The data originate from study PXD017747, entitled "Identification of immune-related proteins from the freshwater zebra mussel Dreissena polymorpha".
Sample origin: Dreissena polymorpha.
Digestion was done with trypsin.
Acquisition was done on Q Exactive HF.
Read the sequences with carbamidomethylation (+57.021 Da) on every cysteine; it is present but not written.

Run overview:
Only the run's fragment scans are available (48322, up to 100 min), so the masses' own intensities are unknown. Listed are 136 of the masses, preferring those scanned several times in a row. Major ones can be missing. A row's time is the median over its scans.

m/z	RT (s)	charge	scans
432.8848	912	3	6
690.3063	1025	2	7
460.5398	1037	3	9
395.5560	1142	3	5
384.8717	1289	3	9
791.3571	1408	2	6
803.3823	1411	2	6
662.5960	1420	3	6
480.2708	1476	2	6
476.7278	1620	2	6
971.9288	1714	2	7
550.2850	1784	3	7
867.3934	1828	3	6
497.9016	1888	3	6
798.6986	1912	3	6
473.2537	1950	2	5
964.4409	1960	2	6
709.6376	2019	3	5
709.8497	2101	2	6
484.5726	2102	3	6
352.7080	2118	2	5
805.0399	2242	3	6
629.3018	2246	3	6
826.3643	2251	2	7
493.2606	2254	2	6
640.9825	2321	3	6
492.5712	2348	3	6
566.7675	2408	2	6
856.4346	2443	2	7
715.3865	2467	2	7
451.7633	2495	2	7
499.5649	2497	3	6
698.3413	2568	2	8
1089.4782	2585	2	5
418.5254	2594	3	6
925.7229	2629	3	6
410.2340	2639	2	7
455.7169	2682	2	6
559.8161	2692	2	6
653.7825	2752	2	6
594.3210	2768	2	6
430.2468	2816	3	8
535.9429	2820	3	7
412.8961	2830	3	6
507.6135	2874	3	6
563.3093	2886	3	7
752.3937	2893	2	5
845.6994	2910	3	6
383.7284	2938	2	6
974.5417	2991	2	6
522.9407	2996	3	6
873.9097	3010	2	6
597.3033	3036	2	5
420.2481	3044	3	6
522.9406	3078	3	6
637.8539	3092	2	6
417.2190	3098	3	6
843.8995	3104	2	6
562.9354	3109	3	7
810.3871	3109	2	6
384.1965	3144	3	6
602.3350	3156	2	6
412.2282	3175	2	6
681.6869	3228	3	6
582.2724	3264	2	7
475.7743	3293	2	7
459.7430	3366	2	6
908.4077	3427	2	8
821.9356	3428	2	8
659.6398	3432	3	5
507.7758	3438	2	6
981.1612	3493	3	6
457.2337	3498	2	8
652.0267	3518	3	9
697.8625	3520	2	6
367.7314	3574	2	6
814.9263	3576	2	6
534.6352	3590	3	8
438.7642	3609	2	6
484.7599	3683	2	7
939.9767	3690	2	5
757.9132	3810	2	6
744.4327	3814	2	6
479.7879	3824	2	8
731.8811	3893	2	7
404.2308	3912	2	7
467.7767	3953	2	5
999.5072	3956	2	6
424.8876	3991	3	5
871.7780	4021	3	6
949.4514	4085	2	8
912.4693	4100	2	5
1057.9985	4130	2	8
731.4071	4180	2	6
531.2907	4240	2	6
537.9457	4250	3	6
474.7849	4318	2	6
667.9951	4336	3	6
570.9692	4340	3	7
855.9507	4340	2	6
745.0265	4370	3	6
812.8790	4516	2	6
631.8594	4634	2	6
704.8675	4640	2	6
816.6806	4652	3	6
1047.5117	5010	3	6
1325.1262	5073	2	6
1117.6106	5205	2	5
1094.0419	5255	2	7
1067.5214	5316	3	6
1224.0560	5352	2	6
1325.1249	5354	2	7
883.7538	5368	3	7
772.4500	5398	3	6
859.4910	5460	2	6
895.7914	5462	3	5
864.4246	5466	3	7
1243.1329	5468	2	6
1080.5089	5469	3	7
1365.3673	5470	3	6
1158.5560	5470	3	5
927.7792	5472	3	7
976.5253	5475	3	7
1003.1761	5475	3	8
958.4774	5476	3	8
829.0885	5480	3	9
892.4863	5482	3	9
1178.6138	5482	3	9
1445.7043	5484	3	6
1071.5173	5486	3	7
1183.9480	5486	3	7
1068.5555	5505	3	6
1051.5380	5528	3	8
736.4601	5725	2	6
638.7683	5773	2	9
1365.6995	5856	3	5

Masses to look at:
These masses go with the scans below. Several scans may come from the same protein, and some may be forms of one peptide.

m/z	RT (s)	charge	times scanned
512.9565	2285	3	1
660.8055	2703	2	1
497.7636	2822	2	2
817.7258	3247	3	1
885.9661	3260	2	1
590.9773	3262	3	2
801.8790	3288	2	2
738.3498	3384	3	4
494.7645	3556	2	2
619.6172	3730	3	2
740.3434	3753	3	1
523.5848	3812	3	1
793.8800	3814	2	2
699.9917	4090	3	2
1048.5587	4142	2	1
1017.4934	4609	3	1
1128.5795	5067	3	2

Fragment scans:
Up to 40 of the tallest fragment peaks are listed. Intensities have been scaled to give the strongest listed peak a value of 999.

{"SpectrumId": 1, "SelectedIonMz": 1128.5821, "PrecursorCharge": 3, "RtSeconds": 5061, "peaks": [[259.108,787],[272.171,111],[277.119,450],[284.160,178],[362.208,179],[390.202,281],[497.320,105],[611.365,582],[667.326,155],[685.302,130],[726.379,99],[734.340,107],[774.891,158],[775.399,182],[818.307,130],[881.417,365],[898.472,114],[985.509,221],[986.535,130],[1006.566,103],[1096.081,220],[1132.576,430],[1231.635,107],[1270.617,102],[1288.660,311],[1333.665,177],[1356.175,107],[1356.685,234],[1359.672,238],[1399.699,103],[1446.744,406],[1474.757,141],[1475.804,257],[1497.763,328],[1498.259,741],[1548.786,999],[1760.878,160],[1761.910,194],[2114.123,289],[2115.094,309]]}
What it could be:
1. (ac)-SFIPVSPESHFPIQNLPYGVFSTADNPKPR [high, 90%]
Protein: Fumarylacetoacetase (DPMN_162690, A0A9D4EVE2)
Fragment matches:
m/z 272.171: y2
m/z 497.320: y4
m/z 611.365: y5
m/z 726.379: y6
m/z 898.472: y8
m/z 985.509: y9
m/z 1132.576: y10
m/z 1231.635: y11
m/z 1288.660: y12
m/z 1548.786: y14
m/z 774.891: y14^2
m/z 2114.123: y19
m/z 1356.175: y24^2
m/z 1399.699: y25^2
m/z 1497.763: y27^2
m/z 277.119: b2
m/z 390.202: b3
m/z 1270.617: b11
m/z 259.108: b2-H2O
m/z 362.208: a3
m/z 284.160: internal-PVS
m/z 775.399: y14^2 13C
m/z 1356.685: y24^2 13C
m/z 1498.259: y27^2 13C

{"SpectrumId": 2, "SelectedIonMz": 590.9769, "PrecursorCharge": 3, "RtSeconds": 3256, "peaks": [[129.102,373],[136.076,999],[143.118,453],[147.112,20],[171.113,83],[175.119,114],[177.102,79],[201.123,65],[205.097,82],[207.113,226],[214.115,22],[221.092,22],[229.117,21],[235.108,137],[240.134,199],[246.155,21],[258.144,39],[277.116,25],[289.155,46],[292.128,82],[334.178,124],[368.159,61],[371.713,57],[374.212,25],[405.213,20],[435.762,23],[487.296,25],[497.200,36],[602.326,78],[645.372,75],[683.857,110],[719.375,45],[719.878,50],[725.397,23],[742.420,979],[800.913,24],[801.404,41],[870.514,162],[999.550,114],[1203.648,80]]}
What it could be:
1. GIYAYGFEKPSAIQAR [very high, 99%]
Protein: RNA helicase (DPMN_140832, A0A9D4G8B3)
Fragment matches:
m/z 175.119: y1
m/z 246.155: y2
m/z 374.212: y3
m/z 487.296: y4
m/z 645.372: y6
m/z 742.420: y7
m/z 371.713: y7^2
m/z 870.514: y8
m/z 435.762: y8^2
m/z 999.550: y9
m/z 1203.648: y11
m/z 602.326: y11^2
m/z 683.857: y12^2
m/z 719.375: y13^2
m/z 800.913: y14^2
m/z 171.113: b2
m/z 334.178: b3
m/z 405.213: b4
m/z 725.397: y7-NH3
m/z 143.118: a2
m/z 177.102: internal-GF-CO
m/z 205.097: internal-GF
m/z 207.113: internal-YA-CO
m/z 221.092: internal-YG
m/z 235.108: internal-YA
m/z 240.134: internal-EK-H2O
m/z 258.144: internal-EK
m/z 277.116: internal-FE
m/z 292.128: internal-AYG
m/z 368.159: internal-YGF
m/z 497.200: internal-YGFE
m/z 136.076: immonium Y
m/z 719.878: y13^2 13C

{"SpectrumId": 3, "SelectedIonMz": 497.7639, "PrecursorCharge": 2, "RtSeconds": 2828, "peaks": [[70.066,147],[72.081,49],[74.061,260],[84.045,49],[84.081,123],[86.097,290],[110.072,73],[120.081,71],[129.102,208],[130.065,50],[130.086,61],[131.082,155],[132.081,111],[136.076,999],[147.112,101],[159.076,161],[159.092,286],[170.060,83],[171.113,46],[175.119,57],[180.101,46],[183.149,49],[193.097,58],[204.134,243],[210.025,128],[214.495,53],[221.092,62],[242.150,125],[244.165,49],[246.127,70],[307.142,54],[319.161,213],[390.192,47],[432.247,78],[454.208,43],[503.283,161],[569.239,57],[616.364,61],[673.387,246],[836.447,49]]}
What it could be:
1. TGYGLAIDGK [moderate, 75%]
2. something unlisted [very low, 25%]
Fragment matches:
m/z 147.112: y1
m/z 204.134: y2
m/z 319.161: y3
m/z 432.247: y4
m/z 503.283: y5
m/z 616.364: y6
m/z 673.387: y7
m/z 836.447: y8
m/z 159.076: b2
m/z 129.102: y1-H2O
m/z 130.086: y1-NH3
m/z 74.061: a1
m/z 131.082: a2
m/z 171.113: internal-GL
m/z 193.097: internal-GY-CO
m/z 221.092: internal-GY
m/z 242.150: internal-GLA
m/z 84.081: immonium K-NH3
m/z 86.097: immonium L/I
m/z 136.076: immonium Y

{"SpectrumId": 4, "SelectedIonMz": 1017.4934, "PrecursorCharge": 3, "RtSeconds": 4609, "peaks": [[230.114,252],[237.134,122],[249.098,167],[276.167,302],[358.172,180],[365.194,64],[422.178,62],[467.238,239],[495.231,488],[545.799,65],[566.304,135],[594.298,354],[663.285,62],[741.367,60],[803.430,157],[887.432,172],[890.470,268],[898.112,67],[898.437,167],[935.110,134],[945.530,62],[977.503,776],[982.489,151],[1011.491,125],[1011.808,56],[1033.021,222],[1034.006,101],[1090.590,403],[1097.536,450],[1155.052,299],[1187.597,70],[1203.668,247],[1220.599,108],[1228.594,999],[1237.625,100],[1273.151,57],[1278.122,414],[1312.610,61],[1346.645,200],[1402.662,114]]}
What it could be:
1. TQQHVFDETSLNSFMALGRPAWQETR selected as M+1 [high, 90%]
Protein: Fumarylacetoacetase (DPMN_162690, A0A9D4EVE2)
Fragment matches:
m/z 276.167: y2
m/z 887.432: y7
m/z 982.489: y17^2
m/z 1033.021: y18^2
m/z 1097.536: y19^2
m/z 1155.052: y20^2
m/z 1228.594: y21^2
m/z 1278.122: y22^2
m/z 1346.645: y23^2
m/z 230.114: b2
m/z 358.172: b3
m/z 495.231: b4
m/z 594.298: b5
m/z 741.367: b6
m/z 467.238: a4
m/z 566.304: a5
m/z 1011.491: precursor-NH3^3
m/z 237.134: internal-HV
m/z 365.194: internal-QHV

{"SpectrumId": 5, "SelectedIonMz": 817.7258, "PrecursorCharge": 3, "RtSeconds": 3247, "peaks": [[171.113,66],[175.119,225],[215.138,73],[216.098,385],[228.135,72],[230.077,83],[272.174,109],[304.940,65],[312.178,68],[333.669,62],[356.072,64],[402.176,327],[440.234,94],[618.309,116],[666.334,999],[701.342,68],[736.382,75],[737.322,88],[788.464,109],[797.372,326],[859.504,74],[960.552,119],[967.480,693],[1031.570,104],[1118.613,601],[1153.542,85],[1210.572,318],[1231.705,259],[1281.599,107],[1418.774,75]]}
What it could be:
1. GLEHNDAKGFTAGWGLMPEQHR [very high, 99%]
Protein: C3/C5 convertase (DPMN_149684, A0A9D4J5J2)
Fragment matches:
m/z 175.119: y1
m/z 312.178: y2
m/z 440.234: y3
m/z 666.334: y5
m/z 333.669: y5^2
m/z 797.372: y6
m/z 967.480: y8
m/z 1153.542: y9
m/z 1210.572: y10
m/z 1281.599: y11
m/z 171.113: b2
m/z 737.322: b7
m/z 230.077: internal-ND

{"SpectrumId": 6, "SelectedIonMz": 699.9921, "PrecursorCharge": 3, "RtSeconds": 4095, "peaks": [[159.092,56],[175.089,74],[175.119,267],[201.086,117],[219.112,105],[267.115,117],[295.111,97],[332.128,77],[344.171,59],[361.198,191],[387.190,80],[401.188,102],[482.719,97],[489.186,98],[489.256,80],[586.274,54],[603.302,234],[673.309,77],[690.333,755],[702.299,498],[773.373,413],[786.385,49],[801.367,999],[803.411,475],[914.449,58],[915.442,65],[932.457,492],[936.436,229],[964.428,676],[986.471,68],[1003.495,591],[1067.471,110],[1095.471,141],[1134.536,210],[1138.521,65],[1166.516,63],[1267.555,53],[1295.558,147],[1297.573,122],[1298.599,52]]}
What it could be:
1. CRGDVGGVYMAELSNQWR [very high, 99%]
Protein: C3/C5 convertase (DPMN_149684, A0A9D4J5J2)
Fragment matches:
m/z 175.119: y1
m/z 361.198: y2
m/z 489.256: y3
m/z 603.302: y4
m/z 690.333: y5
m/z 803.411: y6
m/z 932.457: y7
m/z 1003.495: y8
m/z 1134.536: y9
m/z 489.186: b4
m/z 702.299: b7
m/z 801.367: b8
m/z 401.188: b8^2
m/z 964.428: b9
m/z 482.719: b9^2
m/z 1095.471: b10
m/z 1166.516: b11
m/z 1295.558: b12
m/z 344.171: y2-NH3
m/z 586.274: y4-NH3
m/z 673.309: y5-NH3
m/z 786.385: y6-NH3
m/z 914.449: y7-H2O
m/z 986.471: y8-NH3
m/z 773.373: a8
m/z 936.436: a9
m/z 1067.471: a10
m/z 1267.555: a12
m/z 201.086: internal-AE
m/z 267.115: internal-YM-CO
m/z 295.111: internal-YM
m/z 332.128: internal-MAE
m/z 159.092: immonium W

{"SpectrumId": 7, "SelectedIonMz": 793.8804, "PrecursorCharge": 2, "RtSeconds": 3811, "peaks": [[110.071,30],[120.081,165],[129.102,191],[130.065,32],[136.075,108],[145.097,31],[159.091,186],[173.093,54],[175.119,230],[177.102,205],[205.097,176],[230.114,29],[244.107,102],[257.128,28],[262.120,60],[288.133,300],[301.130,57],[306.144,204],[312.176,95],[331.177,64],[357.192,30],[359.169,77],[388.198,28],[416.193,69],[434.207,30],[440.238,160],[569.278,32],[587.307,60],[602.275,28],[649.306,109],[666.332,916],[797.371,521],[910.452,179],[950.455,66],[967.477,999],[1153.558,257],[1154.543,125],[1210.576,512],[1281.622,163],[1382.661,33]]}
Against scan 5, the neutral mass is about 864.41 Da lighter. The peaks in common include that scan's y2, y3, y5, y6, y8, y9, y10 and y11.
What it could be:
1. GFTAGWGLMPEQHR [very high, 99%]
Protein: C3/C5 convertase (DPMN_149684, A0A9D4J5J2)
Fragment matches:
m/z 175.119: y1
m/z 312.176: y2
m/z 440.238: y3
m/z 569.278: y4
m/z 666.332: y5
m/z 797.371: y6
m/z 910.452: y7
m/z 967.477: y8
m/z 1153.558: y9
m/z 1210.576: y10
m/z 1281.622: y11
m/z 1382.661: y12
m/z 205.097: b2
m/z 306.144: b3
m/z 434.207: b5
m/z 649.306: y5-NH3
m/z 950.455: y8-NH3
m/z 288.133: b3-H2O
m/z 359.169: b4-H2O
m/z 416.193: b5-H2O
m/z 602.275: b6-H2O
m/z 177.102: a2
m/z 145.097: internal-TA-CO
m/z 173.093: internal-TA
m/z 230.114: internal-TAG
m/z 244.107: internal-GW
m/z 301.130: internal-GWG
m/z 357.192: internal-WGL
m/z 110.071: immonium H
m/z 120.081: immonium F
m/z 159.091: immonium W

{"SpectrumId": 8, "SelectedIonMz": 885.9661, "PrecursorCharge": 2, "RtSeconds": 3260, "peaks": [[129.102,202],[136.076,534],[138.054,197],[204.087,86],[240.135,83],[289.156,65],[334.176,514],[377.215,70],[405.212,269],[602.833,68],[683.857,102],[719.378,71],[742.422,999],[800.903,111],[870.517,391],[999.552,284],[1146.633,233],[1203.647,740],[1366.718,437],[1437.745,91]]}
The same neutral mass as scan 2, in a different charge state and at about the same time. Shared peaks include scan 2's b4, y7, y8, y9, y11, y12^2, y13^2 and y14^2.
What it could be:
1. GIYAYGFEKPSAIQAR [very high, 99%]
Protein: RNA helicase (DPMN_140832, A0A9D4G8B3)
Fragment matches:
m/z 742.422: y7
m/z 870.517: y8
m/z 999.552: y9
m/z 1146.633: y10
m/z 1203.647: y11
m/z 1366.718: y12
m/z 683.857: y12^2
m/z 1437.745: y13
m/z 719.378: y13^2
m/z 800.903: y14^2
m/z 334.176: b3
m/z 405.212: b4
m/z 136.076: immonium Y

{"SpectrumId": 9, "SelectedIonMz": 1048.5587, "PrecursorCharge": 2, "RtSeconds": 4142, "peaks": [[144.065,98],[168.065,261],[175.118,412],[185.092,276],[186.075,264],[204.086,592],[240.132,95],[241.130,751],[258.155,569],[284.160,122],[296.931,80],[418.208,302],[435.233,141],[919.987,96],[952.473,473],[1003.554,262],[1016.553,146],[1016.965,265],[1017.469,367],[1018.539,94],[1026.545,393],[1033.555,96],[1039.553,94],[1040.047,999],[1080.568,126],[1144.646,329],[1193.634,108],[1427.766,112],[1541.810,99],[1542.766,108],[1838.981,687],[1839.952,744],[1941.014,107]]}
What it could be:
1. TRPSLNSFIKPICFPYR [very high, 99%]
Protein: C3/C5 convertase (DPMN_149684, A0A9D4J5J2)
Fragment matches:
m/z 175.118: y1
m/z 435.233: y3
m/z 952.473: y7
m/z 1080.568: y8
m/z 1193.634: y9
m/z 1427.766: y11
m/z 1541.810: y12
m/z 1838.981: y15
m/z 919.987: y15^2
m/z 258.155: b2
m/z 1016.553: b9
m/z 1144.646: b10
m/z 418.208: y3-NH3
m/z 241.130: b2-NH3
m/z 1039.553: precursor-H2O^2
m/z 1040.047: precursor-NH3^2
m/z 185.092: internal-PS

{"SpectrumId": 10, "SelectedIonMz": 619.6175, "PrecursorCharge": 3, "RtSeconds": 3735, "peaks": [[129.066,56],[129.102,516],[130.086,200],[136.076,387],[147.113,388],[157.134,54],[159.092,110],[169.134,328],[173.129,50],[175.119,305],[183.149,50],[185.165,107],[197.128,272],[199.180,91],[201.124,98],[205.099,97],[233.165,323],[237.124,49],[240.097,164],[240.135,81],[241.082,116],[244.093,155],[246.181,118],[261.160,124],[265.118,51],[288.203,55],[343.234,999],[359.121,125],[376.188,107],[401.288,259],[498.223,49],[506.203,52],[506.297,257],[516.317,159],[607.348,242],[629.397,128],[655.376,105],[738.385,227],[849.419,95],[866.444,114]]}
What it could be:
1. LFDQDNEEQMTYPVK [very high, 99%]
Protein: C3/C5 convertase (DPMN_149684, A0A9D4J5J2)
Fragment matches:
m/z 147.113: y1
m/z 246.181: y2
m/z 343.234: y3
m/z 506.297: y4
m/z 607.348: y5
m/z 738.385: y6
m/z 866.444: y7
m/z 261.160: b2
m/z 376.188: b3
m/z 129.102: y1-H2O
m/z 130.086: y1-NH3
m/z 849.419: y7-NH3
m/z 233.165: a2
m/z 169.134: internal-PV-CO
m/z 197.128: internal-PV
m/z 237.124: internal-TY-CO
m/z 244.093: internal-DQ
m/z 265.118: internal-TY
m/z 359.121: internal-DQD
m/z 136.076: immonium Y

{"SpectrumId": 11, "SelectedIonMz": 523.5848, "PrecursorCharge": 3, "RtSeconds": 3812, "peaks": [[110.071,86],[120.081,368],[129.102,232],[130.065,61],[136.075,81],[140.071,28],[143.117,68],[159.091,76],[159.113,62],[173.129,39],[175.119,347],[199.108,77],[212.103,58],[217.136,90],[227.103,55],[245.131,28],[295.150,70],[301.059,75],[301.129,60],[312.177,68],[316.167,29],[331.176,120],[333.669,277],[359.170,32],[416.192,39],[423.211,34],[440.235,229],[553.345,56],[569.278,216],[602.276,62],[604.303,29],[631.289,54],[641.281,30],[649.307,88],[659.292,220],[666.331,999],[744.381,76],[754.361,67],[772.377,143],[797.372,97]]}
Compared with scan 7, this peptide measures about 18.01 Da lighter. The peaks in common include that scan's y1, y2, y3, y4, y5 and y6. Moved by the same mass: that scan's b5 to 416.192.
What it could be:
1. GFT(-h2o)AGWGLMPEQHR [moderate, 80%]
2. something unlisted [very low, 20%]
Protein: C3/C5 convertase (DPMN_149684, A0A9D4J5J2), if the peptide is right
Fragment matches:
m/z 175.119: y1
m/z 312.177: y2
m/z 440.235: y3
m/z 569.278: y4
m/z 666.331: y5
m/z 333.669: y5^2
m/z 797.372: y6
m/z 359.170: b4
m/z 416.192: b5
m/z 602.276: b6
m/z 659.292: b7
m/z 772.377: b8
m/z 295.150: y2-NH3
m/z 423.211: y3-NH3
m/z 649.307: y5-NH3
m/z 641.281: b7-H2O
m/z 754.361: b8-H2O
m/z 331.176: a4
m/z 744.381: a8
m/z 199.108: internal-PE-CO
m/z 212.103: internal-T(-h2o)AG
m/z 217.136: internal-LM-CO
m/z 227.103: internal-PE
m/z 245.131: internal-LM
m/z 301.129: internal-GWG
m/z 110.071: immonium H
m/z 120.081: immonium F
m/z 159.091: immonium W

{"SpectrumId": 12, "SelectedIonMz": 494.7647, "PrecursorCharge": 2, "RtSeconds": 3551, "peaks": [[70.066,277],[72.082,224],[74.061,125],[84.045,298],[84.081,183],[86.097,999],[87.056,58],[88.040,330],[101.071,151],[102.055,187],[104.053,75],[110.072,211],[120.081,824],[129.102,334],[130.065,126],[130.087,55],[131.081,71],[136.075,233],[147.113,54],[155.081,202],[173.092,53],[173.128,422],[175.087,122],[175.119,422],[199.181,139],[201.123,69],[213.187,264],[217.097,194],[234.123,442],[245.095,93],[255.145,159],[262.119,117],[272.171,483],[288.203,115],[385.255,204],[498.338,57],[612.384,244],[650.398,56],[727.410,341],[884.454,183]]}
What it could be:
1. NFDNIIPR [very high, 99%]
Protein: SMB domain-containing protein (DPMN_010738, A0A9D4S179)
Fragment matches:
m/z 175.119: y1
m/z 272.171: y2
m/z 385.255: y3
m/z 498.338: y4
m/z 612.384: y5
m/z 727.410: y6
m/z 262.119: b2
m/z 255.145: y2-NH3
m/z 245.095: b2-NH3
m/z 87.056: a1
m/z 234.123: a2
m/z 70.066: immonium P
m/z 86.097: immonium L/I
m/z 88.040: immonium D
m/z 120.081: immonium F

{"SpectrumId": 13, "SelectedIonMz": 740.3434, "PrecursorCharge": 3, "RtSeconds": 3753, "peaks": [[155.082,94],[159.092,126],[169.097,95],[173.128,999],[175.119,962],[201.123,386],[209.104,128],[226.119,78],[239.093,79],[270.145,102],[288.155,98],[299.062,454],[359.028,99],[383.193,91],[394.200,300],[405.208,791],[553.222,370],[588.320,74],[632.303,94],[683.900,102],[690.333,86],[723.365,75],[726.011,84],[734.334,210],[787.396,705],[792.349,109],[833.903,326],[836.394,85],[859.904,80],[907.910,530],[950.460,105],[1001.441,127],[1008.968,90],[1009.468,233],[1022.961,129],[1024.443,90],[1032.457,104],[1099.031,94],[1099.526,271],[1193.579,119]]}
What it could be:
1. SIQSDRVCGLMYPGLDTER with a sodium ion in place of a proton (+21.982 Da) (unlocalised) [low, 40%]
2. something unlisted [low, 60%]
Protein: C3/C5 convertase (DPMN_149684, A0A9D4J5J2), if the peptide is right
Fragment matches:
m/z 175.119: y1
m/z 405.208: y3
m/z 690.333: y6
m/z 787.396: y7
m/z 394.200: y7^2
m/z 950.460: y8
m/z 833.903: y14^2
m/z 201.123: b2
m/z 553.222: b5
m/z 907.910: b16^2
m/z 1022.961: b18^2
m/z 1001.441: y17-NH3^2
m/z 173.128: a2
m/z 734.334: precursor-H2O^3
m/z 155.082: internal-PG
m/z 383.193: internal-PGLD

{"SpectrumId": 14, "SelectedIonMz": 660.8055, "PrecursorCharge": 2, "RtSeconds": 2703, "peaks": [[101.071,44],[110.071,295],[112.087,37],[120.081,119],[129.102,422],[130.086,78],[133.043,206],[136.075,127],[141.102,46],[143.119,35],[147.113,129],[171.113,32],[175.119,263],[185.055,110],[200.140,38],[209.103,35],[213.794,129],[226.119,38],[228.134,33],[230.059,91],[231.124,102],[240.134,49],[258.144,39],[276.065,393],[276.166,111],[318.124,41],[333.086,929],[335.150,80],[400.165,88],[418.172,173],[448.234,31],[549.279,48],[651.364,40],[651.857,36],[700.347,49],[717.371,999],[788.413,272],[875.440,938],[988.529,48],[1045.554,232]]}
What it could be:
1. CDGLSAPATICR [very high, 99%]
Protein: Fumarylacetoacetase (DPMN_162690, A0A9D4EVE2)
Fragment matches:
m/z 175.119: y1
m/z 335.150: y2
m/z 448.234: y3
m/z 549.279: y4
m/z 717.371: y6
m/z 788.413: y7
m/z 875.440: y8
m/z 988.529: y9
m/z 1045.554: y10
m/z 276.065: b2
m/z 333.086: b3
m/z 318.124: y2-NH3
m/z 700.347: y6-NH3
m/z 133.043: a1
m/z 143.119: internal-GL-CO
m/z 171.113: internal-GL
m/z 240.134: internal-APA
m/z 258.144: internal-GLS
m/z 112.087: immonium R-NH3

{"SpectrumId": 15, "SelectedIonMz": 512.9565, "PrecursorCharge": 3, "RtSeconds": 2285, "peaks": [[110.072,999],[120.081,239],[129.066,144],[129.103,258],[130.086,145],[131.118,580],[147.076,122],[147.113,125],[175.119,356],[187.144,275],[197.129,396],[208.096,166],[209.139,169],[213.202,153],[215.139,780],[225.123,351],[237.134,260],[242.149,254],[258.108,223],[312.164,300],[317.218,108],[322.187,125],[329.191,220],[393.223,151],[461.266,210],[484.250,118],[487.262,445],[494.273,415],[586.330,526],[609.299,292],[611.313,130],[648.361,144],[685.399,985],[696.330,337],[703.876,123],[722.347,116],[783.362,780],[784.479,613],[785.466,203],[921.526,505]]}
What it could be:
1. LQSSTVHVVVGTPGR [very high, 99%]
Protein: RNA helicase (DPMN_140832, A0A9D4G8B3)
Fragment matches:
m/z 175.119: y1
m/z 329.191: y3
m/z 487.262: y5
m/z 586.330: y6
m/z 685.399: y7
m/z 921.526: y9
m/z 461.266: y9^2
m/z 648.361: y13^2
m/z 242.149: b2
m/z 312.164: y3-NH3
m/z 703.876: y14-NH3^2
m/z 225.123: b2-NH3
m/z 209.139: internal-VH-CO
m/z 237.134: internal-VH
m/z 110.072: immonium H

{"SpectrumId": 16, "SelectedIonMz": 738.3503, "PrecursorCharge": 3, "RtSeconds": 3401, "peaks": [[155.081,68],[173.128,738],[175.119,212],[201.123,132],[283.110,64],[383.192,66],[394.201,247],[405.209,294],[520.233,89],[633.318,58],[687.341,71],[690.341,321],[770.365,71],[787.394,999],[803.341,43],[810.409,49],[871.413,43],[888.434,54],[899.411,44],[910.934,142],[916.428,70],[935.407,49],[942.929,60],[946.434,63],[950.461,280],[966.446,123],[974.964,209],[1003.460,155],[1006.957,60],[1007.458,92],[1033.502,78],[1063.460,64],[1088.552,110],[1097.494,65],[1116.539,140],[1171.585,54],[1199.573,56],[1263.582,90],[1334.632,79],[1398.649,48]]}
What it could be:
1. SIQSDRVCGLM(ox)YPGLDTER [very high, 99%]
Protein: C3/C5 convertase (DPMN_149684, A0A9D4J5J2)
Fragment matches:
m/z 175.119: y1
m/z 405.209: y3
m/z 520.233: y4
m/z 633.318: y5
m/z 690.341: y6
m/z 787.394: y7
m/z 394.201: y7^2
m/z 950.461: y8
m/z 1097.494: y9
m/z 899.411: y15^2
m/z 942.929: y16^2
m/z 1006.957: y17^2
m/z 201.123: b2
m/z 687.341: b6
m/z 946.434: b8
m/z 1003.460: b9
m/z 1116.539: b10
m/z 1263.582: b11
m/z 770.365: y7-NH3
m/z 910.934: y16-CH4SO^2
m/z 974.964: y17-CH4SO^2
m/z 173.128: a2
m/z 1088.552: a10
m/z 155.081: internal-PG
m/z 383.192: internal-PGLD
m/z 1007.458: y17^2 13C

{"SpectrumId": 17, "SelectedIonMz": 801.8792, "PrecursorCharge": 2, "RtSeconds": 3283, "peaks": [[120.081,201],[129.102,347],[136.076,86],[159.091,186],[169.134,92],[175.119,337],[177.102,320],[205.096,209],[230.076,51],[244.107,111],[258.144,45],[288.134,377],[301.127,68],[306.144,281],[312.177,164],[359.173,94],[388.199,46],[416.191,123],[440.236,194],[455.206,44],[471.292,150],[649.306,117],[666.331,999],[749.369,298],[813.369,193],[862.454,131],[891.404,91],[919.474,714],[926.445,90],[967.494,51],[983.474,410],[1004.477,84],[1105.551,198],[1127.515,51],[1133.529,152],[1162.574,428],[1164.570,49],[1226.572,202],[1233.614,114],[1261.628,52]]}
Relative to scan 7, the neutral mass is about 16.00 Da heavier. The peaks in common include scan 7's b2, b3, y1, y2, y3 and y5. Moved by the same mass: that scan's y6 to 813.369, y7 to 926.445, y8 to 983.474, y10 to 1226.572.
What it could be:
1. GFTAGWGLM(ox)PEQHR [very high, 99%]
Protein: C3/C5 convertase (DPMN_149684, A0A9D4J5J2)
Fragment matches:
m/z 175.119: y1
m/z 312.177: y2
m/z 440.236: y3
m/z 666.331: y5
m/z 813.369: y6
m/z 926.445: y7
m/z 983.474: y8
m/z 1226.572: y10
m/z 649.306: y11^2
m/z 205.096: b2
m/z 306.144: b3
m/z 749.369: y6-CH4SO
m/z 862.454: y7-CH4SO
m/z 919.474: y8-CH4SO
m/z 1105.551: y9-CH4SO
m/z 1162.574: y10-CH4SO
m/z 1233.614: y11-CH4SO
m/z 288.134: b3-H2O
m/z 359.173: b4-H2O
m/z 416.191: b5-H2O
m/z 177.102: a2
m/z 244.107: internal-GW
m/z 301.127: internal-GWG
m/z 120.081: immonium F
m/z 159.091: immonium W

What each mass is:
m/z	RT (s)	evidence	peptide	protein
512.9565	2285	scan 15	LQSSTVHVVVGTPGR	RNA helicase (A0A9D4G8B3)
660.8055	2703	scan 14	CDGLSAPATICR	Fumarylacetoacetase (A0A9D4EVE2)
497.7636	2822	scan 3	TGYGLAIDGK (uncertain)	-
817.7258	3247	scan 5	GLEHNDAKGFTAGWGLMPEQHR	C3/C5 convertase (A0A9D4J5J2)
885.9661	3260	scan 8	GIYAYGFEKPSAIQAR	RNA helicase (A0A9D4G8B3)
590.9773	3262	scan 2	GIYAYGFEKPSAIQAR	RNA helicase (A0A9D4G8B3)
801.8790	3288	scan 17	GFTAGWGLM(ox)PEQHR	C3/C5 convertase (A0A9D4J5J2)
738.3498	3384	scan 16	SIQSDRVCGLM(ox)YPGLDTER	C3/C5 convertase (A0A9D4J5J2)
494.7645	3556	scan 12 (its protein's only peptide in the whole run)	NFDNIIPR	SMB domain-containing protein (A0A9D4S179) (rests on one peptide)
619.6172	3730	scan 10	LFDQDNEEQMTYPVK	C3/C5 convertase (A0A9D4J5J2)
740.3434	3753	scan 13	SIQSDRVCGLMYPGLDTER, carrying a sodium ion in place of a proton (+21.982 Da) at an undetermined site (only a guess)	C3/C5 convertase (A0A9D4J5J2), if the peptide is right
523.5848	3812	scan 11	GFT(-h2o)AGWGLMPEQHR (uncertain)	C3/C5 convertase (A0A9D4J5J2), if the peptide is right
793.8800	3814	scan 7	GFTAGWGLMPEQHR	C3/C5 convertase (A0A9D4J5J2)
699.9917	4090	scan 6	CRGDVGGVYMAELSNQWR	C3/C5 convertase (A0A9D4J5J2)
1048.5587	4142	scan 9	TRPSLNSFIKPICFPYR	C3/C5 convertase (A0A9D4J5J2)
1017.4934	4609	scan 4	TQQHVFDETSLNSFMALGRPAWQETR selected as M+1	Fumarylacetoacetase (A0A9D4EVE2)
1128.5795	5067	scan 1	(ac)-SFIPVSPESHFPIQNLPYGVFSTADNPKPR	Fumarylacetoacetase (A0A9D4EVE2)

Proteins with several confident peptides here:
- Scans 1, 4 and 14: 3 peptides of Fumarylacetoacetase (DPMN_162690, A0A9D4EVE2). These scans cover residues 2-31, 57-82 and 305-316 of its 418 residues.
- Scans 2, 8 and 15: 2 peptides of RNA helicase (DPMN_140832, A0A9D4G8B3). These scans cover residues 49-64 and 150-164 of its 409 residues.
- Scans 5, 6, 7, 9, 10, 16 and 17: 6 peptides of C3/C5 convertase (DPMN_149684, A0A9D4J5J2). These scans cover residues 466-480, 512-528, 543-564, 577-595 and 609-626 of its 741 residues. Scans 11 and 13 may belong here too.